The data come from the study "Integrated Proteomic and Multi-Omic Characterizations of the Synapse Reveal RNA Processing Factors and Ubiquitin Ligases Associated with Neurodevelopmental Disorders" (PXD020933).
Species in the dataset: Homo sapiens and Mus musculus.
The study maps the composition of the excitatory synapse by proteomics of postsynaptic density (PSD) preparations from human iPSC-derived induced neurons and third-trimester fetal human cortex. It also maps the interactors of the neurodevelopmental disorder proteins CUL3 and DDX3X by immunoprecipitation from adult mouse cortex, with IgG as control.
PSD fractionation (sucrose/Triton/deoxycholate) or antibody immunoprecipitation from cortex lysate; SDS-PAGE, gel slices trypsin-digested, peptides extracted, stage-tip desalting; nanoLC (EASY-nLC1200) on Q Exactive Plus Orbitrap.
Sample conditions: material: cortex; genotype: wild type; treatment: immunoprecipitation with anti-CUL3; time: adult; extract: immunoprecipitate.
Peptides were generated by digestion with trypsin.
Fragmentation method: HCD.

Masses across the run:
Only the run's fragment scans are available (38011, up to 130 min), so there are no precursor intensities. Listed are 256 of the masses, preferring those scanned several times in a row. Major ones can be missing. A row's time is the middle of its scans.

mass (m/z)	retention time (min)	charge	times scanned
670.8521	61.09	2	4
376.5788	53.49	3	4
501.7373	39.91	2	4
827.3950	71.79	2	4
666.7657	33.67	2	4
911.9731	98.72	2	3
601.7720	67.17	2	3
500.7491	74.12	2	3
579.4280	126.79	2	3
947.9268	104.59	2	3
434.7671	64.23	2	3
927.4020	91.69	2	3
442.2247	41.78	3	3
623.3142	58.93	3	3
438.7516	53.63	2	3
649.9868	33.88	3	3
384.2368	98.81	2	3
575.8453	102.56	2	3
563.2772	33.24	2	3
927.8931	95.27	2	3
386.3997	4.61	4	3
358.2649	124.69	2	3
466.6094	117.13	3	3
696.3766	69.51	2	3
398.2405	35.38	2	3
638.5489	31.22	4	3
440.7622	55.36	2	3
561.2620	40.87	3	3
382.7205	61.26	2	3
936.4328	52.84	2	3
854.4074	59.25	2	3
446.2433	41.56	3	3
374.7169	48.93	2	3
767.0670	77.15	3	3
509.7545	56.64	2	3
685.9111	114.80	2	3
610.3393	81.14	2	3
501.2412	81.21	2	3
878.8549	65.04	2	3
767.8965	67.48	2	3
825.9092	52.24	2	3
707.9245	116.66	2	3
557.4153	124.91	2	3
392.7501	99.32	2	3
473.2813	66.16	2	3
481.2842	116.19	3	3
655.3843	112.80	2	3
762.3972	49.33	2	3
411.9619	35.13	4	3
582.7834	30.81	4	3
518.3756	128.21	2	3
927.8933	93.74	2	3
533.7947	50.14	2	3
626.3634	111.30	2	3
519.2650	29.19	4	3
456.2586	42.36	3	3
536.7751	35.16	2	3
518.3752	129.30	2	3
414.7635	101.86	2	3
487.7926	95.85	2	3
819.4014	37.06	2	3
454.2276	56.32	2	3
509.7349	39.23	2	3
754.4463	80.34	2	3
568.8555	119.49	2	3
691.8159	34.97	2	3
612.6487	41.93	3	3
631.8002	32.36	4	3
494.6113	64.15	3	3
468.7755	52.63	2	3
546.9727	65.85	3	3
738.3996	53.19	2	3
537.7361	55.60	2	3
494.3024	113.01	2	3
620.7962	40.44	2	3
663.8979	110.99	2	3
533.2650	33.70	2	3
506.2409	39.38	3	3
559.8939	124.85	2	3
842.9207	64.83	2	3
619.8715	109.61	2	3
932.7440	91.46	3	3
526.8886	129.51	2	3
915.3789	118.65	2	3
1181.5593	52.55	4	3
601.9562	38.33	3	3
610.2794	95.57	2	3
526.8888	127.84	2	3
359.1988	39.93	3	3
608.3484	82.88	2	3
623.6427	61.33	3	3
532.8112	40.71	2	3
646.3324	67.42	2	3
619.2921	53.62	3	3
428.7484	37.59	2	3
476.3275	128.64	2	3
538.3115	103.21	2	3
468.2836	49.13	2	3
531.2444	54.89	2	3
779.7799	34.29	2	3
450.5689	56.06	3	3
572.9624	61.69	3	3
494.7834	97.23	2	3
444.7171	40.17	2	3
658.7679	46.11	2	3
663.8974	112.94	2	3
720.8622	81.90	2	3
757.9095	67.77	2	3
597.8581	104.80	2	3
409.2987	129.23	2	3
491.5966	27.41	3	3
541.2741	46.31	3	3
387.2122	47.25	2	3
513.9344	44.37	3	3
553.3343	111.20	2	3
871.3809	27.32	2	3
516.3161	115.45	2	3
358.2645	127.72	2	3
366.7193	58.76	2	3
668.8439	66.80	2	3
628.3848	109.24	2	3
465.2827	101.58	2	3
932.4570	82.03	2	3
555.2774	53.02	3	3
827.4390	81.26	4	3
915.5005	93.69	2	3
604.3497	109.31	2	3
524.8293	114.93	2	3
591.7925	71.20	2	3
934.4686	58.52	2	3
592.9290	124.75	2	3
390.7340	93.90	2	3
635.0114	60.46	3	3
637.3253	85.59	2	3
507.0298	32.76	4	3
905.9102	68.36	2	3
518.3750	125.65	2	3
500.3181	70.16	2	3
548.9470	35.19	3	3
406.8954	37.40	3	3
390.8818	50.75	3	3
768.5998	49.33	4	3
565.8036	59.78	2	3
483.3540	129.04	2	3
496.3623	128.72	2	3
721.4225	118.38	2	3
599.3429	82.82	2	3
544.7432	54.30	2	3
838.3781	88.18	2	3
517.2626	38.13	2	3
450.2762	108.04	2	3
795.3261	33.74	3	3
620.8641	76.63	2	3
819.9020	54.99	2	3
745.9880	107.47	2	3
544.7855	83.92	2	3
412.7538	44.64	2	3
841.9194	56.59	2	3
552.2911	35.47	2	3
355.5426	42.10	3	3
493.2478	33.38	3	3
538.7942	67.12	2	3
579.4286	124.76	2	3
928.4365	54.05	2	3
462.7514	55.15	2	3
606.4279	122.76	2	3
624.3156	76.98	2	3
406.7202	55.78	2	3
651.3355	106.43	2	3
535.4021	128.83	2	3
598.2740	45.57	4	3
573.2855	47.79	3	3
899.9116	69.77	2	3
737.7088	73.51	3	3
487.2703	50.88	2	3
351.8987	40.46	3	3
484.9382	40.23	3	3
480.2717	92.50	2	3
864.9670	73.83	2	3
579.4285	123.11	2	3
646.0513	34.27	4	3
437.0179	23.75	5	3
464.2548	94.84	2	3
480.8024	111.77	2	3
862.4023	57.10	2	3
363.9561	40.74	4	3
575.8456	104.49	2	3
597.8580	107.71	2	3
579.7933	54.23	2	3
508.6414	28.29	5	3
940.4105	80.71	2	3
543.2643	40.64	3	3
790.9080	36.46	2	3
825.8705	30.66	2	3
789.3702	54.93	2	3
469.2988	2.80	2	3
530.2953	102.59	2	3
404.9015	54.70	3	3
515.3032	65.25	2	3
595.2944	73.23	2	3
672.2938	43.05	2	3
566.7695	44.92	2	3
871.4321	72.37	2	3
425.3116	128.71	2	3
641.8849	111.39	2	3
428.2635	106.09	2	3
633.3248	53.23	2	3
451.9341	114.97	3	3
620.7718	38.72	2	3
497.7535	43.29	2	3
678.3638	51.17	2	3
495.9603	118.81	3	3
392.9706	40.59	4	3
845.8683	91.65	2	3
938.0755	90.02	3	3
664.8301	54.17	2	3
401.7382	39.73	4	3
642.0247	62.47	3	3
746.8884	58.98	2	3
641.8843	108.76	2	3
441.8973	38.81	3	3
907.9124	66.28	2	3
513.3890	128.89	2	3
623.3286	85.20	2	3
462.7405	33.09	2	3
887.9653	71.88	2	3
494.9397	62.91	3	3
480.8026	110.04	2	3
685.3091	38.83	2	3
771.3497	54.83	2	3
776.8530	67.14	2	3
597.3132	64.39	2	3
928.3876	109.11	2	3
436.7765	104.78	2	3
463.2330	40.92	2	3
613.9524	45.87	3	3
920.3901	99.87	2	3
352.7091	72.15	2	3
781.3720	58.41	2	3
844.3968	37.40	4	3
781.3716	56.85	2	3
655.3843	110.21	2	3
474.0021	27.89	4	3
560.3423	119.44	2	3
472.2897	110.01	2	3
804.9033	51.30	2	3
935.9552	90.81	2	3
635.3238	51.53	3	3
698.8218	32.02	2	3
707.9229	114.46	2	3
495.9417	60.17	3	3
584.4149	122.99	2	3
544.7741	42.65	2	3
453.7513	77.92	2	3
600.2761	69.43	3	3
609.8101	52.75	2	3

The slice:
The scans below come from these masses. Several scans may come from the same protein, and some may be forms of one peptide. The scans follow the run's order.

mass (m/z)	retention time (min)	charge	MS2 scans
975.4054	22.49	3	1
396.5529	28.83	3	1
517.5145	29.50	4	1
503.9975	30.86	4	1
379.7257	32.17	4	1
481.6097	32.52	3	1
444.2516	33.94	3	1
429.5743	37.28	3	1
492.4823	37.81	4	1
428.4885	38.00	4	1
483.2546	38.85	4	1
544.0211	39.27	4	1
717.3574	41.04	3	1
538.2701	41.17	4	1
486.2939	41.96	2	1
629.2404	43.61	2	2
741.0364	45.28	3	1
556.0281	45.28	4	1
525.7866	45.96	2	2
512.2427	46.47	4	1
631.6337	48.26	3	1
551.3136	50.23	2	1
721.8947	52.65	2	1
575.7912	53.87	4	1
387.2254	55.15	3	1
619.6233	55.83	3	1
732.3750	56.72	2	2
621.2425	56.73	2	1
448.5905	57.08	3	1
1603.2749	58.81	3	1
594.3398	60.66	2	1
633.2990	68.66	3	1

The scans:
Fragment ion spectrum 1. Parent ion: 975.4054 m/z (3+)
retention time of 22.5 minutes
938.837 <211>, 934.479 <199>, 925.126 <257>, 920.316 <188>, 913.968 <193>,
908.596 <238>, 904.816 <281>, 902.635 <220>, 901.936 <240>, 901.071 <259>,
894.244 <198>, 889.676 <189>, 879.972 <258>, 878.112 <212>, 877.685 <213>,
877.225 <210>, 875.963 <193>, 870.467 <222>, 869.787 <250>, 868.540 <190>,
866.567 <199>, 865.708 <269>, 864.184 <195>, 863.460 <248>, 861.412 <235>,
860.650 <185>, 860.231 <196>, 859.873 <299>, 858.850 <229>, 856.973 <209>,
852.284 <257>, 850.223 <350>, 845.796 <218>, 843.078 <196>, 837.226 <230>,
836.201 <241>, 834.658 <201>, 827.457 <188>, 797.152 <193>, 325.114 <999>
Fragment assignments: no assignments
Candidate peptides: no reliable match

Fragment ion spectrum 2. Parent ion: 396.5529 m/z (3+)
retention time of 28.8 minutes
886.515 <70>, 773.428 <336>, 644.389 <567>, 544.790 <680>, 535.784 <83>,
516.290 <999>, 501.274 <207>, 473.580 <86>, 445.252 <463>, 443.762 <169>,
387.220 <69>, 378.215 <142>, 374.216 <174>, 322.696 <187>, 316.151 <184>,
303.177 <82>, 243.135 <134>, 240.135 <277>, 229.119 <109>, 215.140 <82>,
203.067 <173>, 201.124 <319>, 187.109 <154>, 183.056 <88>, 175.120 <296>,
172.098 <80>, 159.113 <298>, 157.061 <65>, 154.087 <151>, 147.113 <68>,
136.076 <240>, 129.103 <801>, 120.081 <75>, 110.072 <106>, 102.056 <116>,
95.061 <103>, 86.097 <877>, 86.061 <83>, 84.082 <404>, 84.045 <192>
Fragment assignments: 175.120 is y1 +R, 303.177 is y2 +Q, 374.216 is y3 +A, 445.252 is y4 +A, 516.290 is y5 +A, 644.389 is y6 +K, 322.696 is y6^2, 773.428 is y7 +E, 387.220 is y7^2, 886.515 is y8 +L, 443.762 is y8^2, 501.274 is y9^2 +D, 544.790 is y10^2 +S, 187.109 is b2 +VS, 378.215 is y7-H2O^2, 535.784 is y10-H2O^2, 159.113 is a2, 201.124 is internal-DL-CO, 203.067 is internal-SD, 215.140 is internal-LE-CO, 229.119 is internal-DL, 243.135 is internal-LE, 316.151 is internal-SDL, 84.045 is imm. E-H2O, 84.082 is imm. K-NH3, 86.097 is imm. L/I, 102.056 is imm. E
Candidate peptides:
1. VSDLEKAAAQR, 0.99
Protein: Spectrin alpha chain, non-erythrocytic 1 (Sptan1, P16546)

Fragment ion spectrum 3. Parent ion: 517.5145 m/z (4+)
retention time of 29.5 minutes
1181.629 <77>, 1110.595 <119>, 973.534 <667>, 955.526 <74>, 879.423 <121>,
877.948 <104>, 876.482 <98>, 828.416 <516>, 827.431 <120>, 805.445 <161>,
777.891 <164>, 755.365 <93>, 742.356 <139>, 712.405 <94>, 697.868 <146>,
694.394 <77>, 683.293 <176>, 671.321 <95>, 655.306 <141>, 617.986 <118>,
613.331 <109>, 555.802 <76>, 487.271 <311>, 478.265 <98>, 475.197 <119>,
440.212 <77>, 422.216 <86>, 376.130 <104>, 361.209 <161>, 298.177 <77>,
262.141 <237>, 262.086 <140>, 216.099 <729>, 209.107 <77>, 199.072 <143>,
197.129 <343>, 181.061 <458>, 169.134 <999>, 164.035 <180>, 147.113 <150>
Fragment assignments: 147.113 is y1 +K, 262.141 is y2 +D, 361.209 is y3 +V, 805.445 is y7, 876.482 is y8 +A, 973.534 is y9 +P, 487.271 is y9^2, 1110.595 is y10 +H, 555.802 is y10^2, 1181.629 is y11 +A, 777.891 is y14^2 +C[+57.0215]NV, 828.416 is y15^2 +T, 877.948 is y16^2 +V, 617.986 is y17^3 +P, 216.099 is b2 +SQ, 955.526 is y9-H2O, 478.265 is y9-H2O^2, 199.072 is b2-NH3, 169.134 is internal-PV-CO, 197.129 is internal-PV, 262.086 is internal-TC[+57.0215], 298.177 is internal-PVT, 376.130 is internal-TC[+57.0215]N, 422.216 is internal-NVAH, 475.197 is internal-VTC[+57.0215]N, 613.331 is internal-PATNTK, 671.321 is internal-PVTC[+57.0215]NV
Candidate peptides:
1. SQPVTC[+57.0215]NVAHPATNTKVDK, 0.99

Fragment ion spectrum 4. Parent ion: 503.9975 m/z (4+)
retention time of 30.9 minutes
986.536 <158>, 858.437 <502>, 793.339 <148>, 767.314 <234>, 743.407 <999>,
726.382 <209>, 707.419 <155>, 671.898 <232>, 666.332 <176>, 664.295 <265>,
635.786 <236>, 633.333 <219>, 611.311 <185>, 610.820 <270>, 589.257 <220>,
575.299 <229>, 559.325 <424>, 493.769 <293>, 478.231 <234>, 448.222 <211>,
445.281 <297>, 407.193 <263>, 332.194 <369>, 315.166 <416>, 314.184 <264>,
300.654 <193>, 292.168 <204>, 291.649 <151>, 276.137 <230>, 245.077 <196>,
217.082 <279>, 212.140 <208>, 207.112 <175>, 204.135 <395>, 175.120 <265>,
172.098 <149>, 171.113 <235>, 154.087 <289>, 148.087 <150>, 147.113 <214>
Fragment assignments: 147.113 is y1 +K, 204.135 is y2 +G, 332.194 is y3 +Q, 445.281 is y4 +L, 559.325 is y5 +N, 743.407 is y7 +PS, 858.437 is y8 +D, 986.536 is y9 +K, 493.769 is y9^2, 575.299 is y10^2 +Y, 610.820 is y11^2 +A, 276.137 is b2 +M[+15.9949]K, 448.222 is b4 +TA, 664.295 is b6 +TD, 793.339 is b7 +E, 635.786 is b11^2, 314.184 is y3-H2O, 315.166 is y3-NH3, 726.382 is y7-NH3, 666.332 is y12-H2O^2, 212.140 is b2-CH4SO, 217.082 is internal-TD, 245.077 is internal-DE, 292.168 is internal-YK, 407.193 is internal-YKD, 478.231 is internal-AYKD
Candidate peptides:
1. M[+15.9949]KTATDEAYKDPSNLQGK, 0.99
Protein: Spectrin alpha chain, non-erythrocytic 1 (Sptan1, P16546)

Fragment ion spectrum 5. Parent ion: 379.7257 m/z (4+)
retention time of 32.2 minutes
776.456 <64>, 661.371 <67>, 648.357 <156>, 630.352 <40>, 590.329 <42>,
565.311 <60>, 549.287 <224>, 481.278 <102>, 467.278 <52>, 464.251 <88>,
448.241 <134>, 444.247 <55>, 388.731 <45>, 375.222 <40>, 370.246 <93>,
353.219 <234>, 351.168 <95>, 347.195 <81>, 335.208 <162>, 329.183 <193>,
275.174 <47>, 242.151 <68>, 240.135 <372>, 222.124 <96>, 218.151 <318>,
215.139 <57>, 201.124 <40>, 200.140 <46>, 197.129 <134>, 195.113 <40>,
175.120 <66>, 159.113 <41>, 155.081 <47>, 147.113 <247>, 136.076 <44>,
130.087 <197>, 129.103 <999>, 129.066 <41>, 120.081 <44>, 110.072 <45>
Fragment assignments: 147.113 is y1 +K, 218.151 is y2 +A, 347.195 is y3 +E, 448.241 is y4 +T, 549.287 is y5 +T, 648.357 is y6 +V, 776.456 is y7 +K, 388.731 is y7^2, 370.246 is b3 +QKL, 129.103 is y1-H2O, 130.087 is y1-NH3, 200.140 is y2-H2O, 201.124 is y2-NH3, 329.183 is y3-H2O, 444.247 is y8-H2O^2, 565.311 is y10-NH3^2, 240.135 is b2-NH3, 353.219 is b3-NH3, 481.278 is b4-NH3, 375.222 is prec-H2O^4, 242.151 is internal-LQ
Candidate peptides:
1. QKLQLEKVTTEAK, 0.99
Protein: Myosin-9 (Myh9, Q8VDD5) (or a close relative)

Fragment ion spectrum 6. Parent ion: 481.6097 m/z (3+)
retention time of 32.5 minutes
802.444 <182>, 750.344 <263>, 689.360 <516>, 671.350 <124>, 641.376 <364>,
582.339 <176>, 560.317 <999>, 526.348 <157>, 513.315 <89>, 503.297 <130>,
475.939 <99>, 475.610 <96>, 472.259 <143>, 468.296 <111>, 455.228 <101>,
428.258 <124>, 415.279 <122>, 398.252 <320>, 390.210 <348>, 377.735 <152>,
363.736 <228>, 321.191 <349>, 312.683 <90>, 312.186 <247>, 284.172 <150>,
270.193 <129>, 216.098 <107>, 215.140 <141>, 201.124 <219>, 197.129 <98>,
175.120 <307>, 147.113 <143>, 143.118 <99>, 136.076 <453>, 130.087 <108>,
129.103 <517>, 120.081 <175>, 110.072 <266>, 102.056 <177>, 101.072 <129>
Fragment assignments: 175.120 is y1 +R, 390.210 is y3 +SQ, 503.297 is y4 +L, 560.317 is y5 +G, 689.360 is y6 +E, 802.444 is y7 +L, 270.193 is b2 +RL, 398.252 is b3 +Q, 526.348 is b4 +K, 641.376 is b5 +D, 321.191 is b5^2, 377.735 is b6^2 +L, 671.350 is y6-H2O, 312.186 is b5-H2O^2, 475.610 is prec-H2O^3, 201.124 is internal-LS, 216.098 is internal-SQ, 101.072 is imm. Q, 102.056 is imm. E
Candidate peptides:
1. RLQKDLEGLSQR, 0.99
Protein: Myosin-9 (Myh9, Q8VDD5)

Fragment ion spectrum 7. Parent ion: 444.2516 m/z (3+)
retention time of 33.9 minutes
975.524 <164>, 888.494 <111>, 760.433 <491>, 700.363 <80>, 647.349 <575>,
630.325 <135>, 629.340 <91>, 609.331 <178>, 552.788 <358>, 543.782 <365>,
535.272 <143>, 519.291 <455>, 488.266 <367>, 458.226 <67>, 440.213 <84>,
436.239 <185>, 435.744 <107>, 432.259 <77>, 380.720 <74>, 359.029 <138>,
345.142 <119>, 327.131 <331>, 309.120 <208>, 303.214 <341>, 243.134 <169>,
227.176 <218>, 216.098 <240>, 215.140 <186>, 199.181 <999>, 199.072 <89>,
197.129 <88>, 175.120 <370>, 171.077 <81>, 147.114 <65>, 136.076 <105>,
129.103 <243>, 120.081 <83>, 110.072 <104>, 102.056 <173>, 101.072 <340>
Fragment assignments: 175.120 is y1 +R, 760.433 is y6, 380.720 is y6^2, 888.494 is y7 +Q, 609.331 is y10^2 +SEL, 435.744 is y7-H2O^2, 436.239 is y7-NH3^2, 101.072 is imm. Q, 102.056 is imm. E
Candidate peptides:
1. LSELQEKEKAR, 0.75
2. LIPWM[+15.9949]QSRKR, 0.05
More than one peptide fits the precursor and some of the fragments.
Protein: Leucine-rich repeat- and IQ domain-containing protein 1 (Lrriq1, Q0P5X1), if the peptide is right

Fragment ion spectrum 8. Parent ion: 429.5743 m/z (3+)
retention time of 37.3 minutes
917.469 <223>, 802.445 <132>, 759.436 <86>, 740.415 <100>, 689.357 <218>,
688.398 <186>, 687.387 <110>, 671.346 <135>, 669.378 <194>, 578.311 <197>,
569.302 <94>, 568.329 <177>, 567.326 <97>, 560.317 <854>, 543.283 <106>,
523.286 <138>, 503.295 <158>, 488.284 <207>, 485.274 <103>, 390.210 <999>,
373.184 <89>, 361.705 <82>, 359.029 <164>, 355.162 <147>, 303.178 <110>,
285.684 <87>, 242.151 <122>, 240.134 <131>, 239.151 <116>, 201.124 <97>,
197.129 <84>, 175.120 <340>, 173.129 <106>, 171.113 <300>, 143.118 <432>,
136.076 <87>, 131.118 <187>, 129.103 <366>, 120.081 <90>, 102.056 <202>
Compared with scan 6, this peptide measures about 156.11 Da lighter. The peaks in common include scan 6's y1, y3, y4, y5, y6 and y7. Shifted by that mass: that scan's b3 to 242.151 (b2 here), b5 to 485.274 (b4 here).
Fragment assignments: 175.120 is y1 +R, 303.178 is y2 +Q, 390.210 is y3 +S, 503.295 is y4 +L, 560.317 is y5 +G, 689.357 is y6 +E, 802.445 is y7 +L, 917.469 is y8 +D, 523.286 is y9^2 +K, 242.151 is b2 +LQ, 485.274 is b4 +KD, 373.184 is y3-NH3, 671.346 is y6-H2O, 578.311 is y10-H2O^2, 143.118 is internal-GL-CO, 171.113 is internal-GL, 173.129 is internal-LS-CO, 201.124 is internal-LS, 102.056 is imm. E
Candidate peptides:
1. LQKDLEGLSQR, 0.99
Protein: Myosin-9 (Myh9, Q8VDD5)

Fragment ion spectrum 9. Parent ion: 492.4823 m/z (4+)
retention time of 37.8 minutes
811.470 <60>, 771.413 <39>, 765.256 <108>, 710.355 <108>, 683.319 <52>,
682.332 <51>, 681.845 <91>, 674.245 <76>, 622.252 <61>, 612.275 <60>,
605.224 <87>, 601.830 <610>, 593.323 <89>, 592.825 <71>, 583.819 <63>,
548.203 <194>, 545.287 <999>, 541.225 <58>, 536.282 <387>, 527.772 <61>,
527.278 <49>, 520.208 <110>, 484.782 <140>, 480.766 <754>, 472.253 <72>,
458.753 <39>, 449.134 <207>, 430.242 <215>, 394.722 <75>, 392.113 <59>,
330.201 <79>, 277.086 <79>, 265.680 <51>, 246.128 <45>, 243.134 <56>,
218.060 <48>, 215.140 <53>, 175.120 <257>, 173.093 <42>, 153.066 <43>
Fragment assignments: 175.120 is y1 +R, 265.680 is y4^2 +AKR, 330.201 is y5^2 +E, 394.722 is y6^2 +E, 430.242 is y7^2 +A, 480.766 is y8^2 +T, 545.287 is y9^2 +E, 601.830 is y10^2 +L, 681.845 is y11^2 +C[+57.0215], 710.355 is y12^2 +G, 277.086 is b2 +M[+15.9949]E, 392.113 is b3 +D, 449.134 is b4 +G, 548.203 is b5 +V, 605.224 is b6 +G, 765.256 is b7 +C[+57.0215], 771.413 is y6-NH3, 472.253 is y8-NH3^2, 536.282 is y9-H2O^2, 592.825 is y10-H2O^2, 541.225 is b6-CH4SO, 520.208 is a5, 173.093 is internal-TA, 215.140 is internal-LE-CO, 218.060 is internal-GC[+57.0215], 243.134 is internal-LE, 593.323 is y10-H2O^2 13C
Candidate peptides:
1. M[+15.9949]EDGVGC[+57.0215]LETAEEAKRR, 0.99
Protein: Myosin-9 (Myh9, Q8VDD5)

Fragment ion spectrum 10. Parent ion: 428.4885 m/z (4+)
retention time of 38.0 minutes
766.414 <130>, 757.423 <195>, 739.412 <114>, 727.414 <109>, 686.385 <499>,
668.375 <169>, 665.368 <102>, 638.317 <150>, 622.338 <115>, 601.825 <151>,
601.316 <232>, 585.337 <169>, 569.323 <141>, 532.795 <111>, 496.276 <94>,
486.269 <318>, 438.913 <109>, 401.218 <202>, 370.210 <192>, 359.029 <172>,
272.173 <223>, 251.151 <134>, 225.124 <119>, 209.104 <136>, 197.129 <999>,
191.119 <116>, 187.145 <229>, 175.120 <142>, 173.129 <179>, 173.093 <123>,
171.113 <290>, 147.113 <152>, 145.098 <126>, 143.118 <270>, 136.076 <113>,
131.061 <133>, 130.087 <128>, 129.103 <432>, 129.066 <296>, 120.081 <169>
Fragment assignments: 147.113 is y1 +K, 665.368 is y5, 766.414 is y6 +T, 532.795 is y9^2 +AQV, 401.218 is y10^3 +H, 438.913 is y11^3 +L, 496.276 is y13^3 +AT, 225.124 is b2 +[-17.0265]-QI, 129.103 is y1-H2O, 130.087 is y1-NH3, 197.129 is a2
Candidate peptides:
1. [-17.0265]-QIATLHAQVTDM[+15.9949]KKK, 0.99
Protein: Myosin-9 (Myh9, Q8VDD5)

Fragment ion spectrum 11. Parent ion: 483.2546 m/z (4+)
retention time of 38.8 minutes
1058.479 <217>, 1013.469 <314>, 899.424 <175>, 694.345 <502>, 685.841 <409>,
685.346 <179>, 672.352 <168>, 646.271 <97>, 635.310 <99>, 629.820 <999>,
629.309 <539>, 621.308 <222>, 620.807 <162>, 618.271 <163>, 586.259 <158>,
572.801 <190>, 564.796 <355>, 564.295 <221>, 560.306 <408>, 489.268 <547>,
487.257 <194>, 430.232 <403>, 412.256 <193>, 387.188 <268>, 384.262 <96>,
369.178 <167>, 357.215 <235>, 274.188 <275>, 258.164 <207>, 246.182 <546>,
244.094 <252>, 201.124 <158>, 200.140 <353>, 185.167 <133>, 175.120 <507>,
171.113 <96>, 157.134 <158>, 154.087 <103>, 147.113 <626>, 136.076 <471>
Fragment assignments: 147.113 is y1 +K, 246.182 is y2 +V, 489.268 is y4 +NE, 560.306 is y5 +A, 572.801 is y10^2, 629.820 is y11^2 +N, 694.345 is y12^2 +E, 200.140 is b2 +AK, 430.232 is b4 +Q[+0.9840]T, 672.352 is b6 +LE, 564.796 is b10^2, 629.309 is b11^2 +E, 685.841 is b12^2 +L, 357.215 is y3-H2O, 564.295 is y10-NH3^2, 621.308 is y11-NH3^2, 685.346 is y12-H2O^2, 244.094 is internal-EN
Candidate peptides:
1. AKQ[+0.9840]TLENERGELANEVK, 0.95
Protein: Myosin-9 (Myh9, Q8VDD5)

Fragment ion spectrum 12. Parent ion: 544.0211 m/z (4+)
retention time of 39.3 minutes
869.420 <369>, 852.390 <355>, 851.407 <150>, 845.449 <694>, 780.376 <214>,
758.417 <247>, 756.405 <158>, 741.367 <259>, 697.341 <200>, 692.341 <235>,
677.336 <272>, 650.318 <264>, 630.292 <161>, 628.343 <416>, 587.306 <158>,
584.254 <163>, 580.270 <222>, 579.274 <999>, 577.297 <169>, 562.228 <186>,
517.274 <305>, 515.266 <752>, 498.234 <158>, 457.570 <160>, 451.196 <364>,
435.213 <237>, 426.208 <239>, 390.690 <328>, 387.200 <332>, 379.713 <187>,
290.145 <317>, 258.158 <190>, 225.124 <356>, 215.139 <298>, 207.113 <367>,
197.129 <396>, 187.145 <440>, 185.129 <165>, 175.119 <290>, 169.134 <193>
Fragment assignments: 175.119 is y1 +R, 451.196 is y3 +EM[+15.9949], 692.341 is y5 +IQ, 579.274 is y9^2, 587.306 is b5, 577.297 is b10^2, 677.336 is b12^2 +EA, 741.367 is b13^2 +Q, 258.158 is y2-CH4SO, 387.200 is y3-CH4SO, 562.228 is y4-NH3, 628.343 is y5-CH4SO, 756.405 is y6-CH4SO
Candidate peptides:
1. KTLEDEAKTHEAQIQEM[+15.9949]R, 0.90
Protein: Myosin-9 (Myh9, Q8VDD5)

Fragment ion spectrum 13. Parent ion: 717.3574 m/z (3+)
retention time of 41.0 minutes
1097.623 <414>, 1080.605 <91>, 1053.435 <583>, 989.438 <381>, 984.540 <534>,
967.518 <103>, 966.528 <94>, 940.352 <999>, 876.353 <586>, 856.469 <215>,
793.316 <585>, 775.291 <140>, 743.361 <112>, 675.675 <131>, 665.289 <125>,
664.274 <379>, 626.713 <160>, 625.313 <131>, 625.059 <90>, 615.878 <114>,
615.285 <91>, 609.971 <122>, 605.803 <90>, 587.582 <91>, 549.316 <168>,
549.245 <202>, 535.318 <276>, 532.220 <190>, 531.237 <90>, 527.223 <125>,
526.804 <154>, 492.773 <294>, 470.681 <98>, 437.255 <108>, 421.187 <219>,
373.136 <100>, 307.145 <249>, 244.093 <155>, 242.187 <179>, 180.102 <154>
Fragment assignments: 307.145 is y2 +C[+57.0215]K, 421.187 is y3 +N, 549.245 is y4 +Q, 664.274 is y5 +D, 793.316 is y6 +E, 940.352 is y7 +M[+15.9949], 470.681 is y7^2, 1053.435 is y8 +I, 527.223 is y8^2, 242.187 is b2 +LK, 984.540 is b8, 492.773 is b8^2, 1097.623 is b9 +I, 549.316 is b9^2, 531.237 is y4-H2O, 532.220 is y4-NH3, 876.353 is y7-CH4SO, 989.438 is y8-CH4SO, 966.528 is b8-H2O, 967.518 is b8-NH3, 1080.605 is b9-NH3, 244.093 is internal-DQ, 373.136 is internal-EDQ
Candidate peptides:
1. LKKLEEDQIIM[+15.9949]EDQNC[+57.0215]K, 0.99
Protein: Myosin-9 (Myh9, Q8VDD5)

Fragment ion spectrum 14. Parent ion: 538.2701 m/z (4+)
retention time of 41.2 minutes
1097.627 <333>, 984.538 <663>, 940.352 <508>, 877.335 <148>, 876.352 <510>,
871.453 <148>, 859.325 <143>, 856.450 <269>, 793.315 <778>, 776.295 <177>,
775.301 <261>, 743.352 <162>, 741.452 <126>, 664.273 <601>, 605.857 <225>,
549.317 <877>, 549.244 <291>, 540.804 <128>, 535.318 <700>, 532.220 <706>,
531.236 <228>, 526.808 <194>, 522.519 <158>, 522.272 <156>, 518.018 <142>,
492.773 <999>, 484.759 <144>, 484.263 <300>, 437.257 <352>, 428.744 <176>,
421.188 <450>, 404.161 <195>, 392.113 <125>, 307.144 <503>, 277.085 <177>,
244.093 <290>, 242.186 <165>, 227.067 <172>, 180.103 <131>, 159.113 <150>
The same neutral mass as scan 13, at another charge and at about the same time. The peaks in common include scan 13's b9, b9^2, y2, y3, y4, y5, y6 and y7.
Fragment assignments: 307.144 is y2 +C[+57.0215]K, 421.188 is y3 +N, 549.244 is y4 +Q, 664.273 is y5 +D, 793.315 is y6 +E, 940.352 is y7 +M[+15.9949], 242.186 is b2 +LK, 741.452 is b6, 428.744 is b7^2 +D, 984.538 is b8 +Q, 492.773 is b8^2, 1097.627 is b9 +I, 549.317 is b9^2, 605.857 is b10^2 +I, 404.161 is y3-NH3, 531.236 is y4-H2O, 532.220 is y4-NH3, 775.301 is y6-H2O, 776.295 is y6-NH3, 876.352 is y7-CH4SO, 484.263 is b8-NH3^2, 540.804 is b9-NH3^2, 522.272 is prec-CH4SO^4, 244.093 is internal-DQ, 277.085 is internal-M[+15.9949]E, 392.113 is internal-M[+15.9949]ED, 522.519 is prec-CH4SO^4 13C
Candidate peptides:
1. LKKLEEDQIIM[+15.9949]EDQNC[+57.0215]K, 0.99
Protein: Myosin-9 (Myh9, Q8VDD5)

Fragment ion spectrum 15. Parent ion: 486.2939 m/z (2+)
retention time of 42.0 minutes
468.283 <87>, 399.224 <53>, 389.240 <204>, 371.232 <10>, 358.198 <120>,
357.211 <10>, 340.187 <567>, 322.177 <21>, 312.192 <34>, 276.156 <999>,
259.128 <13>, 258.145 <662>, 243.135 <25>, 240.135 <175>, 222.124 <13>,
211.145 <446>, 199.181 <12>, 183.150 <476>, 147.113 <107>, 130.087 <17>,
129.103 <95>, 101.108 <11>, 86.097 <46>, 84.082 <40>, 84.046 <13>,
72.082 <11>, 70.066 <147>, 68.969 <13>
Fragment assignments: no assignments
Candidate peptides: none found

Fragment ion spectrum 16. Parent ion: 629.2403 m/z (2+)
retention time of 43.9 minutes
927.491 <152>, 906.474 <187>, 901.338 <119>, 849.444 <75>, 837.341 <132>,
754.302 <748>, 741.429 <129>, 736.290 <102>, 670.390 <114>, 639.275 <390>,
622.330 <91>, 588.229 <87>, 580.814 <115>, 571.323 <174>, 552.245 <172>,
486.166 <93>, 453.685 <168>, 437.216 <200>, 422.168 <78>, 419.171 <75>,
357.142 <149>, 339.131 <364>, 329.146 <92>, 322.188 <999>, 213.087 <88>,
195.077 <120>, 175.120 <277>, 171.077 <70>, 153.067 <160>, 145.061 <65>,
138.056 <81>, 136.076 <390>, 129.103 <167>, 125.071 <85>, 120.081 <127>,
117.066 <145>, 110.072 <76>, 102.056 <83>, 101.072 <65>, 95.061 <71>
Fragment assignments: 175.120 is y1 +R, 322.188 is y2 +F, 437.216 is y3 +D, 552.245 is y4 +D, 639.275 is y5 +S, 754.302 is y6 +D, 901.338 is y7 +M[+15.9949], 213.087 is b2 +[-17.0265]-QT, 357.142 is b4 +GS, 736.290 is y6-H2O, 837.341 is y7-CH4SO, 195.077 is b2-H2O, 339.131 is b4-H2O, 486.166 is b5-H2O, 329.146 is a4, 117.066 is internal-GS-CO, 145.061 is internal-GS, 101.072 is imm. Q, 120.081 is imm. F
Candidate peptides:
1. [-17.0265]-QTGSM[+15.9949]DSDDFR, 0.99
Protein: Actinin alpha 4 (Actn4, A0A1L1SV25)

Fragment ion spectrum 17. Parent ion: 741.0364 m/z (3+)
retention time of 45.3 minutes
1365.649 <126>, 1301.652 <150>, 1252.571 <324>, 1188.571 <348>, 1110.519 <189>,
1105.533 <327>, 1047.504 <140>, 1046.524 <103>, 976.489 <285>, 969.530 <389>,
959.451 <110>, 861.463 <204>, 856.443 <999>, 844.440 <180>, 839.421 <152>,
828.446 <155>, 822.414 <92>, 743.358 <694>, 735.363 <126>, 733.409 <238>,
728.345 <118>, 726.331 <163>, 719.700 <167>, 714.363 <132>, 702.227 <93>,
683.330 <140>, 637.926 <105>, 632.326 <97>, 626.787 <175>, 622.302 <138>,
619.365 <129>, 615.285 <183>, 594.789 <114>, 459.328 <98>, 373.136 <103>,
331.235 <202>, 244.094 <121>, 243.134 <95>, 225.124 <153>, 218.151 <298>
Fragment assignments: 218.151 is y2 +AK, 331.235 is y3 +L, 459.328 is y4 +K, 619.365 is y5 +C[+57.0215], 733.409 is y6 +N, 861.463 is y7 +Q, 976.489 is y8 +D, 1105.533 is y9 +E, 1252.571 is y10 +M[+15.9949], 626.787 is y10^2, 1365.649 is y11 +I, 683.330 is y11^2, 743.358 is b6, 856.443 is b7 +I, 969.530 is b8 +I, 844.440 is y7-NH3, 1188.571 is y10-CH4SO, 594.789 is y10-CH4SO^2, 1301.652 is y11-CH4SO, 726.331 is b6-NH3, 839.421 is b7-NH3, 828.446 is a7, 719.700 is prec-CH4SO^3, 735.363 is prec-NH3^3, 225.124 is internal-LE-H2O, 243.134 is internal-LE, 244.094 is internal-DQ, 373.136 is internal-EDQ
Candidate peptides:
1. KLEEDQIIM[+15.9949]EDQNC[+57.0215]KLAK, 0.99
Protein: Myosin-9 (Myh9, Q8VDD5)

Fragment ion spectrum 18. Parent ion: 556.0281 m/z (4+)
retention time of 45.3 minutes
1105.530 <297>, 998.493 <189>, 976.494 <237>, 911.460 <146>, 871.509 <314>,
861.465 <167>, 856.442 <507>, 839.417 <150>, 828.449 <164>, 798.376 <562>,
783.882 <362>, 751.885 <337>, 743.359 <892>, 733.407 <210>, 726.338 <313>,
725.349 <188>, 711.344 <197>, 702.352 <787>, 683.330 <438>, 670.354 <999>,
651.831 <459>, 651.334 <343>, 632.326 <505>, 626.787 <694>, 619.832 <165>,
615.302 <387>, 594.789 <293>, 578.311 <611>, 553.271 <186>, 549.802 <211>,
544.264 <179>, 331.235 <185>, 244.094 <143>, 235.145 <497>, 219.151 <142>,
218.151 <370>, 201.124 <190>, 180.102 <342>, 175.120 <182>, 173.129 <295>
Same neutral mass as scan 17, at another charge and at about the same time. Recurring here: that scan's y2, y3, y6, y7, y8, y9, y10^2 and y11^2.
Fragment assignments: 218.151 is y2 +AK, 331.235 is y3 +L, 733.407 is y6 +NC[+57.0215]K, 861.465 is y7 +Q, 976.494 is y8 +D, 1105.530 is y9 +E, 553.271 is y9^2, 626.787 is y10^2 +M[+15.9949], 683.330 is y11^2 +I, 615.302 is b5, 743.359 is b6 +Q, 856.442 is b7 +I, 201.124 is y2-NH3, 544.264 is y9-H2O^2, 594.789 is y10-CH4SO^2, 651.334 is y11-CH4SO^2, 725.349 is b6-H2O, 726.338 is b6-NH3, 839.417 is b7-NH3, 828.449 is a7, 244.094 is internal-DQ, 651.831 is y11-CH4SO^2 13C
Candidate peptides:
1. KLEEDQIIM[+15.9949]EDQNC[+57.0215]KLAK, 0.99
Protein: Myosin-9 (Myh9, Q8VDD5)

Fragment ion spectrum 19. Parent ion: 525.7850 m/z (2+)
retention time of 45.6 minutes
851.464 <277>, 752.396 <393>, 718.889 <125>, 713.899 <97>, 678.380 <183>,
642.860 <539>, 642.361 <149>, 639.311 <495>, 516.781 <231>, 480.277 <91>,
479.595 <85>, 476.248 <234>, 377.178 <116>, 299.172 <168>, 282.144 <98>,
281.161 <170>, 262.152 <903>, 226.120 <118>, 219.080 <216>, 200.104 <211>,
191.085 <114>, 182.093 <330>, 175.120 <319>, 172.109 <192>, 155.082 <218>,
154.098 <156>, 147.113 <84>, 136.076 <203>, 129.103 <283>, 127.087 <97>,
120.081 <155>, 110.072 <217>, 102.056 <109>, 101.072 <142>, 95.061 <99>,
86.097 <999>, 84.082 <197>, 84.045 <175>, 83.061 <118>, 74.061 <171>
Fragment assignments: 175.120 is y1 +R, 262.152 is y2 +S, 377.178 is y3 +D, 476.248 is y4 +V, 639.311 is y5 +Y, 752.396 is y6 +L, 851.464 is y7 +V, 200.104 is b2 +QA, 299.172 is b3 +V, 182.093 is b2-H2O, 281.161 is b3-H2O, 282.144 is b3-NH3, 101.072 is a1, 172.109 is a2, 516.781 is prec-H2O^2, 84.045 is imm. Q-NH3, 86.097 is imm. L/I, 136.076 is imm. Y
Candidate peptides:
1. QAVLYVDSR, 0.99
Protein: Ketimine reductase mu-crystallin (Crym, O54983)

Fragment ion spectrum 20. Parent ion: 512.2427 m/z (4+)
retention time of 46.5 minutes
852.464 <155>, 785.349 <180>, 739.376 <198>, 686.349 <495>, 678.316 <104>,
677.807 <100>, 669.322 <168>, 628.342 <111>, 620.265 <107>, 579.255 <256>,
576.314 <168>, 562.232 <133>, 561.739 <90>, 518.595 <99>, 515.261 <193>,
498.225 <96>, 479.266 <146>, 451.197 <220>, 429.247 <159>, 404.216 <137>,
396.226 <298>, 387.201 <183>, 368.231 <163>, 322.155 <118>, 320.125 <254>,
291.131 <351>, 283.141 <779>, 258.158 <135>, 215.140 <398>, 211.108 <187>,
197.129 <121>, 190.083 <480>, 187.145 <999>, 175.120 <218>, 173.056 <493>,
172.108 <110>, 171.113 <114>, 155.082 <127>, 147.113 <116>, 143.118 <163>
Compared with scan 12, the neutral mass is about 127.11 Da lighter. Shared peaks include that scan's y1 and y3. Shifted by that mass, divided by the ion's charge: that scan's b13^2 to 677.807 (b12^2 here).
Fragment assignments: 175.120 is y1 +R, 322.155 is y2 +M[+15.9949], 451.197 is y3 +E, 579.255 is y4 +Q, 215.140 is b2 +TL, 677.807 is b12^2, 258.158 is y2-CH4SO, 387.201 is y3-CH4SO, 515.261 is y4-CH4SO, 562.232 is y4-NH3, 628.342 is y5-CH4SO, 197.129 is b2-H2O, 187.145 is a2
Candidate peptides:
1. TLEDEAKTHEAQ[+0.9840]IQEM[+15.9949]R, 0.75
Protein: Myosin-9 (Myh9, Q8VDD5), if the peptide is right

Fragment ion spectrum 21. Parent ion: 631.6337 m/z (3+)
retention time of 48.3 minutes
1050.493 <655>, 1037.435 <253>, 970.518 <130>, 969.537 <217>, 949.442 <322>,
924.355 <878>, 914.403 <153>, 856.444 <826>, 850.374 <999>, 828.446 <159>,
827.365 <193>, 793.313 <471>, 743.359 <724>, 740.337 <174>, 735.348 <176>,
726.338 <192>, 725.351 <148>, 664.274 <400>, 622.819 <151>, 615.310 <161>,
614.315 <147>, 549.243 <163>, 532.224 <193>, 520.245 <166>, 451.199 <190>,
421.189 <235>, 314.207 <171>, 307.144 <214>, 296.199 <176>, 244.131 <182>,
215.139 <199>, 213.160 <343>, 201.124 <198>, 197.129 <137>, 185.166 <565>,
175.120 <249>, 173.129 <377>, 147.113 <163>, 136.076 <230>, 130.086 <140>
Relative to scan 13, this peptide measures about 257.17 Da lighter. Shared peaks include that scan's y2, y3, y4, y5 and y6.
Fragment assignments: 147.113 is y1 +K, 307.144 is y2 +C[+57.0215], 421.189 is y3 +N, 549.243 is y4 +Q, 664.274 is y5 +D, 793.313 is y6 +E, 924.355 is y7 +M, 1037.435 is y8 +I, 615.310 is b5, 743.359 is b6 +Q, 856.444 is b7 +I, 969.537 is b8 +I, 130.086 is y1-NH3, 532.224 is y4-NH3, 725.351 is b6-H2O, 726.338 is b6-NH3, 828.446 is a7
Candidate peptides:
1. KLEEDQIIMEDQNC[+57.0215]K, 0.99
Protein: Myosin-9 (Myh9, Q8VDD5)

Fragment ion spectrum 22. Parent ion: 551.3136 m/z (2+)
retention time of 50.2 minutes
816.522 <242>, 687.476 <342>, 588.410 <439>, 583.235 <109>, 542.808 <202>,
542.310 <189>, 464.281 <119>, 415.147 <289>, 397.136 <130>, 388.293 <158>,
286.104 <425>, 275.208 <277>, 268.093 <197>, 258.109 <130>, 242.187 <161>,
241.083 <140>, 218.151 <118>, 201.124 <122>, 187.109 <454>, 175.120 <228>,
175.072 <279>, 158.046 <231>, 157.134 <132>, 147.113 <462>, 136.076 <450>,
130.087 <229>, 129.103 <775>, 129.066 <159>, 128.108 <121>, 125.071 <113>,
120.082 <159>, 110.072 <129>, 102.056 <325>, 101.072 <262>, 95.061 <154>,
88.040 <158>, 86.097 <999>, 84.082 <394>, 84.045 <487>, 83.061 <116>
Fragment assignments: 147.113 is y1 +K, 275.208 is y2 +K, 388.293 is y3 +L, 588.410 is y5 +SI, 687.476 is y6 +V, 816.522 is y7 +E, 158.046 is b1 +[+27.9949]-E, 286.104 is b2 +Q, 415.147 is b3 +E, 129.103 is y1-H2O, 130.087 is y1-NH3, 464.281 is y8-NH3^2, 268.093 is b2-H2O, 397.136 is b3-H2O, 583.235 is b5-H2O, 258.109 is a2, 542.310 is prec-H2O^2, 187.109 is internal-VS, 201.124 is internal-SI, 242.187 is internal-LK, 84.045 is imm. E-H2O, 84.082 is imm. K-NH3, 86.097 is imm. L/I, 101.072 is imm. Q, 102.056 is imm. E, 542.808 is prec-H2O^2 13C
Candidate peptides:
1. [+27.9949]-EQEVSILKK, 0.85
Protein: Myosin-9 (Myh9, Q8VDD5)

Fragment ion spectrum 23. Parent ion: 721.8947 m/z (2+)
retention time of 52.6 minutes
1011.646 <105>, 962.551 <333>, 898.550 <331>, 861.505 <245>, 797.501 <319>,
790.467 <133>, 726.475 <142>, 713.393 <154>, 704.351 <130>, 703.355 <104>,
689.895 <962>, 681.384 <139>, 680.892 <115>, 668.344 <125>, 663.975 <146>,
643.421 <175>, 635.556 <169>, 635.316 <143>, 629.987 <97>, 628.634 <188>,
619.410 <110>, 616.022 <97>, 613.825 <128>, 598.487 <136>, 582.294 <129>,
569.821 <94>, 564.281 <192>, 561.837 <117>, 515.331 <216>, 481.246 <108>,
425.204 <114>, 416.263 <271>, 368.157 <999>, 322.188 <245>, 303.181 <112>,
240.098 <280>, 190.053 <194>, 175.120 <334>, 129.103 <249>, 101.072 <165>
Fragment assignments: 175.120 is y1 +R, 303.181 is y2 +Q, 416.263 is y3 +I, 515.331 is y4 +V, 643.421 is y5 +K, 790.467 is y6 +M[+15.9949], 861.505 is y7 +A, 962.551 is y8 +T, 240.098 is b2 +[-17.0265]-QQ, 368.157 is b3 +Q, 481.246 is b4 +L, 582.294 is b5 +T, 797.501 is y7-CH4SO, 898.550 is y8-CH4SO, 564.281 is b5-H2O, 635.316 is b6-H2O, 689.895 is prec-CH4SO^2, 713.393 is prec-NH3^2, 101.072 is imm. Q
Candidate peptides:
1. [-17.0265]-QQQLTAM[+15.9949]KVIQR, 0.50
2. [-17.0265]-QQQLTAM[+15.9949]KVLQR, 0.50
Mass alone cannot separate the I and L versions.
Protein: Myosin-9 (Myh9, Q8VDD5) (or a close relative)

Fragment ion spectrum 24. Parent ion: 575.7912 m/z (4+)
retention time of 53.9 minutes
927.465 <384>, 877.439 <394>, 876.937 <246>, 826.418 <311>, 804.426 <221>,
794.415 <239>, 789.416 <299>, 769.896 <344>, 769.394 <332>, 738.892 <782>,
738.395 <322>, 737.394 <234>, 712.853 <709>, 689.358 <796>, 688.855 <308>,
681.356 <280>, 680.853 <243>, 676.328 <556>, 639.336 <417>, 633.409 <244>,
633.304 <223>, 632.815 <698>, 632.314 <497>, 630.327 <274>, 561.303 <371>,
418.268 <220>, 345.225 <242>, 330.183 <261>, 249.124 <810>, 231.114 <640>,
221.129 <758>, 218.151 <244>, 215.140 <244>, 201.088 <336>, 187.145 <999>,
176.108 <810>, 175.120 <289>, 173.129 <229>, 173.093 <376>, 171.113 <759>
Fragment assignments: 218.151 is y2 +AK, 418.268 is y4 +SL, 639.336 is y11^2, 712.853 is y12^2 +M[+15.9949], 769.394 is y13^2 +L, 826.418 is y14^2 +N, 876.937 is y15^2 +T, 927.465 is y16^2 +T, 171.113 is b2 +VA, 630.327 is y11-H2O^2, 680.853 is y12-CH4SO^2, 737.394 is y13-CH4SO^2, 794.415 is y14-CH4SO^2, 681.356 is y12-CH4SO^2 13C, 769.896 is y13^2 13C, 877.439 is y15^2 13C
Candidate peptides:
1. VAEFTTNLM[+15.9949]EEEEKSKSLAK, 0.90
Protein: Myosin-9 (Myh9, Q8VDD5)

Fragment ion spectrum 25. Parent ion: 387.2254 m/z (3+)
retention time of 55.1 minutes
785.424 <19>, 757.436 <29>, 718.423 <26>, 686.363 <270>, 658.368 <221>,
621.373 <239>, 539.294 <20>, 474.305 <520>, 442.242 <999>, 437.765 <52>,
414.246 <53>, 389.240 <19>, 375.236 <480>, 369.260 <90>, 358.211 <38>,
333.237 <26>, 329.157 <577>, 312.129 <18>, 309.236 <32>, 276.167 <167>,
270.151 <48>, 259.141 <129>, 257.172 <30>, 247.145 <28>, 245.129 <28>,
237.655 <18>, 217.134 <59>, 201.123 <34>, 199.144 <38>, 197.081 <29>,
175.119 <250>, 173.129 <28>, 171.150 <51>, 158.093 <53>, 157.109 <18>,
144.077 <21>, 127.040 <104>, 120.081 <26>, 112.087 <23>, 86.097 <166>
Fragment assignments: 175.119 is y1 +R, 276.167 is y2 +T, 375.236 is y3 +V, 474.305 is y4 +V, 237.655 is y4^2, 621.373 is y5 +F, 718.423 is y6 +P, 329.157 is b3 +RGD, 442.242 is b4 +L, 539.294 is b5 +P, 270.151 is b5^2, 686.363 is b6 +F, 157.109 is y1-H2O, 158.093 is y1-NH3, 259.141 is y2-NH3, 358.211 is y3-NH3, 312.129 is b3-NH3, 414.246 is a4, 658.368 is a6, 171.150 is internal-VV-CO, 173.129 is internal-VT-CO, 199.144 is internal-VV, 201.123 is internal-VT, 217.134 is internal-PF-CO, 245.129 is internal-PF, 247.145 is internal-FV, 86.097 is imm. L/I, 112.087 is imm. R-NH3, 120.081 is imm. F
Candidate peptides:
1. RGDLPFVVTR, 0.99
Protein: Myosin-9 (Myh9, Q8VDD5)

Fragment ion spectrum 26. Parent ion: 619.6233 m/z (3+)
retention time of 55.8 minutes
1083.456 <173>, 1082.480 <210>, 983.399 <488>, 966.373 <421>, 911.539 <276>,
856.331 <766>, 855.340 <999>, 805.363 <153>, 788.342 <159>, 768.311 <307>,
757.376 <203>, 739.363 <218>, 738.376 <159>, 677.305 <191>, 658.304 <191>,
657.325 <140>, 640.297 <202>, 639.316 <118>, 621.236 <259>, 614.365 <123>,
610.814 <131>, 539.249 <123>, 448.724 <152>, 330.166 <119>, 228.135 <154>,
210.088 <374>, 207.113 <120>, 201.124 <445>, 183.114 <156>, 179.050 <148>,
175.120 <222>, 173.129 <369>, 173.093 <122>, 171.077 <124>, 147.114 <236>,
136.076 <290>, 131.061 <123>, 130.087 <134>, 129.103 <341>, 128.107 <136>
Fragment assignments: 179.050 is y1 +C[+57.0215], 621.236 is y5, 768.311 is y6 +F, 855.340 is y7 +S, 983.399 is y8 +Q, 1082.480 is y9 +V, 201.124 is b2 +VT, 330.166 is b3 +Q[+0.9840], 966.373 is y8-NH3, 183.114 is b2-H2O, 658.304 is b7-H2O, 757.376 is b8-H2O, 173.129 is a2, 228.135 is internal-VQ
Candidate peptides:
1. VTQ[+0.9840]GTTSVVQSFNRGDC[+57.0215], 0.98

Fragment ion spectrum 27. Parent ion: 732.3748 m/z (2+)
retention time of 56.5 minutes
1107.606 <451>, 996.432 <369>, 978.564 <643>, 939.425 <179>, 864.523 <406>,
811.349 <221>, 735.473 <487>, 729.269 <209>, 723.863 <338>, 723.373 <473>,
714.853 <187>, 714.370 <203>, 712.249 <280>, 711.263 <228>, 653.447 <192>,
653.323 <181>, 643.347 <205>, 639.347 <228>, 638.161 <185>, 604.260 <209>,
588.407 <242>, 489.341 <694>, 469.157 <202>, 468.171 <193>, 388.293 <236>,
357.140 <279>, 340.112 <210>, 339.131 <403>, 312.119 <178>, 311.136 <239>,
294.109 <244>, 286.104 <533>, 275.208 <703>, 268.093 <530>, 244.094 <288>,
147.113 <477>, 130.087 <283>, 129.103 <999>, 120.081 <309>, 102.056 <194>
Fragment assignments: 147.113 is y1 +K, 978.564 is y8, 1107.606 is y9 +E, 286.104 is b3 +DP[+15.9949]G, 357.140 is b4 +A, 129.103 is y1-H2O, 130.087 is y1-NH3, 268.093 is b3-H2O, 339.131 is b4-H2O, 468.171 is b5-H2O, 723.373 is prec-H2O^2, 723.863 is prec-NH3^2, 102.056 is imm. E, 120.081 is imm. F
Candidate peptides:
1. DP[+15.9949]GAEDKFIQISK, 0.40
Protein: DnaJ homolog subfamily C member 16 (DNAJC16, Q9Y2G8, Homo sapiens), if the peptide is right

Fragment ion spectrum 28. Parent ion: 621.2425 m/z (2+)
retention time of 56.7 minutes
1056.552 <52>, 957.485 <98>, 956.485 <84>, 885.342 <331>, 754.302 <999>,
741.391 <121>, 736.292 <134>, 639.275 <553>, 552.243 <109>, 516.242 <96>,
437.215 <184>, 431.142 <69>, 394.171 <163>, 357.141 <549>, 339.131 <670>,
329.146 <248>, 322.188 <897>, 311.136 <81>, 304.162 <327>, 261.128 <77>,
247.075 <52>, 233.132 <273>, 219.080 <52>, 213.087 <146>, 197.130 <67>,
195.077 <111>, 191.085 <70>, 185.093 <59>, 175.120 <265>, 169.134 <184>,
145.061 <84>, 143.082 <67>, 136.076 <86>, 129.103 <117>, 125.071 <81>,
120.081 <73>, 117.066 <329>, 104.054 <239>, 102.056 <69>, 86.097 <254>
Relative to scan 16, this peptide measures about 16.00 Da lighter. Recurring here: scan 16's b2, b4, y1, y2, y3, y4, y5 and y6. Moved by the same mass: that scan's y7 to 885.342.
Fragment assignments: 175.120 is y1 +R, 322.188 is y2 +F, 437.215 is y3 +D, 552.243 is y4 +D, 639.275 is y5 +S, 754.302 is y6 +D, 885.342 is y7 +M, 213.087 is b2 +[-17.0265]-QT, 357.141 is b4 +GS, 311.136 is y5-H2O^2, 736.292 is y6-H2O, 195.077 is b2-H2O, 339.131 is b4-H2O, 185.093 is a2, 329.146 is a4, 117.066 is internal-GS-CO, 145.061 is internal-GS, 191.085 is internal-SM-CO, 219.080 is internal-SM, 247.075 is internal-MD, 104.054 is imm. M, 120.081 is imm. F
Candidate peptides:
1. [-17.0265]-QTGSMDSDDFR, 0.99
Protein: Actinin alpha 4 (Actn4, A0A1L1SV25)

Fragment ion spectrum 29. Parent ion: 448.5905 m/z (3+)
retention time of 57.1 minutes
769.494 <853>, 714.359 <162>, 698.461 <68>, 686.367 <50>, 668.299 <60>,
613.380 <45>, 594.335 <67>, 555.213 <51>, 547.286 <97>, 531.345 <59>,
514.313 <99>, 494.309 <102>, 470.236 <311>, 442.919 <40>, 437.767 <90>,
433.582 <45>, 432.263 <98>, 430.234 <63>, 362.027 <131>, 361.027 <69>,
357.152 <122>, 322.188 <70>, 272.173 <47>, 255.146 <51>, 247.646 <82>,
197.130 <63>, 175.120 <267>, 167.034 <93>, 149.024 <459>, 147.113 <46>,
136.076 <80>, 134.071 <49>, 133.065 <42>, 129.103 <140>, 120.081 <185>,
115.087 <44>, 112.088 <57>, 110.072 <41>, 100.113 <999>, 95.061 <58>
Fragment assignments: 175.120 is y1 +R, 437.767 is y7^2, 494.309 is y8^2 +L, 357.152 is b3 +[+27.9949]-RGD, 470.236 is b4 +L, 714.359 is b6 +PF, 514.313 is y4-NH3, 613.380 is y5-NH3, 686.367 is a6, 442.919 is prec-NH3^3, 112.088 is imm. R-NH3, 120.081 is imm. F
Candidate peptides:
1. [+27.9949]-RGDLPFVVTRR, 0.50
Protein: Myosin-9 (Myh9, Q8VDD5), if the peptide is right

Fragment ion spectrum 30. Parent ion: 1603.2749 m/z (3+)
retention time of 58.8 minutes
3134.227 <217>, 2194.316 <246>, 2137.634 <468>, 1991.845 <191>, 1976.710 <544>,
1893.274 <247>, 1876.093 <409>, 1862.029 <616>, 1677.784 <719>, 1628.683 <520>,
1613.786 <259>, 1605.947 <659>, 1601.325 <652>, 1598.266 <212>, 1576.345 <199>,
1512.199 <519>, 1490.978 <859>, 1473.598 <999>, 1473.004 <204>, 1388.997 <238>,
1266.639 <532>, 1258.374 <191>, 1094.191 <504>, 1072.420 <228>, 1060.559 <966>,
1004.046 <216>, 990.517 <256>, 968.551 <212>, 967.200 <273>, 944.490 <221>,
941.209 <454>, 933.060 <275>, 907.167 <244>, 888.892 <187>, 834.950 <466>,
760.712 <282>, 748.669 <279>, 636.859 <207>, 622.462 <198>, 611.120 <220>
Fragment assignments: no assignments
Candidate peptides: unidentified

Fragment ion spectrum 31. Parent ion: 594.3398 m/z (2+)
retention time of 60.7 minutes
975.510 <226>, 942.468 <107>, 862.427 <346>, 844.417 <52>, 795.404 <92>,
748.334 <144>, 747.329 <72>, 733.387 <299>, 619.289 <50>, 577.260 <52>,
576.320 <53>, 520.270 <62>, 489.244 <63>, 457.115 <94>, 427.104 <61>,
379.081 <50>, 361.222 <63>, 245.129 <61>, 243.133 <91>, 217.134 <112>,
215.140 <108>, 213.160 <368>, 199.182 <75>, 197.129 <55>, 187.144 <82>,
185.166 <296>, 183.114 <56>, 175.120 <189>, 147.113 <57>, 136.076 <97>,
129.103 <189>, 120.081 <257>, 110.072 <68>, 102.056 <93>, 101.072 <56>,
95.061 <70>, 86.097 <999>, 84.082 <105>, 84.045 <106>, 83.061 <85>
Fragment assignments: 175.120 is y1 +R, 361.222 is y3 +SV, 733.387 is y7, 862.427 is y8 +E, 975.510 is y9 +I, 213.160 is b2 +VL, 844.417 is y8-H2O, 185.166 is a2, 215.140 is internal-IE-CO, 243.133 is internal-IE, 84.045 is imm. E-H2O, 86.097 is imm. L/I, 102.056 is imm. E
Candidate peptides:
1. VLIEGSIN[+0.9840]SVR, 0.95
Protein: Actin-related protein 2/3 complex subunit 4 (Arpc4, P59999)

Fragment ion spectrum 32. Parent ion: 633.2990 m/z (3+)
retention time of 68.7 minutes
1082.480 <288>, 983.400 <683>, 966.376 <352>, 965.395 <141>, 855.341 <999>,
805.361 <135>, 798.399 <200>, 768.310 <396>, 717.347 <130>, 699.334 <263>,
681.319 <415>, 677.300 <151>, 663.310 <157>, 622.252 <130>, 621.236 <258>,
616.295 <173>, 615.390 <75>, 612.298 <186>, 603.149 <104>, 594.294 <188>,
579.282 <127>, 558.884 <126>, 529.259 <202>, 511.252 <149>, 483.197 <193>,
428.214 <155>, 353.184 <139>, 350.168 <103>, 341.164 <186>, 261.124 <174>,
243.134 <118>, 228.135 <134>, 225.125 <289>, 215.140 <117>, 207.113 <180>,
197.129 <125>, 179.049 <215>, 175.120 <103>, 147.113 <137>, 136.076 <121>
Compared with scan 26, the neutral mass is about 41.03 Da heavier. Shared peaks include that scan's y1, y5, y6, y7, y8 and y9.
Fragment assignments: 179.049 is y1 +C[+57.0215], 621.236 is y5, 768.310 is y6 +F, 855.341 is y7 +S, 983.400 is y8 +Q, 1082.480 is y9 +V, 243.134 is b2 +[+42.0106]-VT, 428.214 is b4 +QG, 529.259 is b5 +T, 717.347 is b7 +TS, 965.395 is y8-H2O, 966.376 is y8-NH3, 483.197 is y8-H2O^2, 225.125 is b2-H2O, 353.184 is b3-H2O, 511.252 is b5-H2O, 612.298 is b6-H2O, 699.334 is b7-H2O, 798.399 is b8-H2O, 215.140 is a2, 228.135 is internal-VQ
Candidate peptides:
1. [+42.0106]-VTQGTTSVVQSFNRGDC[+57.0215], 0.90

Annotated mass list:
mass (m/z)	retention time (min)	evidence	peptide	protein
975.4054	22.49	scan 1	not assigned	-
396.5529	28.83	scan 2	VSDLEKAAAQR	Sptan1
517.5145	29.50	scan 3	SQPVTC[+57.0215]NVAHPATNTKVDK	-
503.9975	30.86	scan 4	M[+15.9949]KTATDEAYKDPSNLQGK	Sptan1
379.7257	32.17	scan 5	QKLQLEKVTTEAK	Myh9 (or a close relative)
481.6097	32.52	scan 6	RLQKDLEGLSQR	Myh9
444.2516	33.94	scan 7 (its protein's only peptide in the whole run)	LSELQEKEKAR (uncertain)	Lrriq1, if the peptide is right (rests on one peptide)
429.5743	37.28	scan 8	LQKDLEGLSQR	Myh9
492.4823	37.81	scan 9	M[+15.9949]EDGVGC[+57.0215]LETAEEAKRR	Myh9
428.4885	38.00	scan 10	[-17.0265]-QIATLHAQVTDM[+15.9949]KKK	Myh9
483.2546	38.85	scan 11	AKQ[+0.9840]TLENERGELANEVK	Myh9
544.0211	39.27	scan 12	KTLEDEAKTHEAQIQEM[+15.9949]R	Myh9
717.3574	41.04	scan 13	LKKLEEDQIIM[+15.9949]EDQNC[+57.0215]K	Myh9
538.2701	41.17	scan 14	LKKLEEDQIIM[+15.9949]EDQNC[+57.0215]K	Myh9
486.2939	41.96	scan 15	not assigned	-
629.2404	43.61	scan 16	[-17.0265]-QTGSM[+15.9949]DSDDFR	Actn4
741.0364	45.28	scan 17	KLEEDQIIM[+15.9949]EDQNC[+57.0215]KLAK	Myh9
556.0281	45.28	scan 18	KLEEDQIIM[+15.9949]EDQNC[+57.0215]KLAK	Myh9
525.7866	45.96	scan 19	QAVLYVDSR	Crym
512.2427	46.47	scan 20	TLEDEAKTHEAQ[+0.9840]IQEM[+15.9949]R (uncertain)	Myh9, if the peptide is right
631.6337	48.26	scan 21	KLEEDQIIMEDQNC[+57.0215]K	Myh9
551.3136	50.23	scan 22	[+27.9949]-EQEVSILKK	Myh9
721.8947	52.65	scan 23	[-17.0265]-QQQLTAM[+15.9949]KVIQR (I or L uncertain)	Myh9 (or a close relative)
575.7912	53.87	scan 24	VAEFTTNLM[+15.9949]EEEEKSKSLAK	Myh9
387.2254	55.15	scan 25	RGDLPFVVTR	Myh9
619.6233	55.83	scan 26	VTQ[+0.9840]GTTSVVQSFNRGDC[+57.0215]	-
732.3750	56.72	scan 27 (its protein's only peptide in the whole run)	DP[+15.9949]GAEDKFIQISK (only a guess)	DNAJC16, if the peptide is right (rests on one peptide)
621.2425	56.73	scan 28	[-17.0265]-QTGSMDSDDFR	Actn4
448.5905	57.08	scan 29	[+27.9949]-RGDLPFVVTRR (only a guess)	Myh9, if the peptide is right
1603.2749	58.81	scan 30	not assigned	-
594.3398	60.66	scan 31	VLIEGSIN[+0.9840]SVR	Arpc4
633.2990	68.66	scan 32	[+42.0106]-VTQGTTSVVQSFNRGDC[+57.0215]	-

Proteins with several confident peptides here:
- Scans 2 and 4: 2 peptides of Spectrin alpha chain, non-erythrocytic 1 (Sptan1, P16546). These scans cover residues 593-610 and 1958-1968 of its 2472 residues.
- Scans 5, 6, 8, 9, 10, 11, 12, 13, 14, 17, 18, 21, 22, 23, 24 and 25: 14 peptides of Myosin-9 (Myh9, Q8VDD5). These scans cover residues 803-814, 960-992, 1001-1020, 1166-1191, 1218-1234, 1358-1400 and 1923-1932 of its 1960 residues. 2 of the peptides could also come from a close relative. Scans 20 and 29 may belong here too.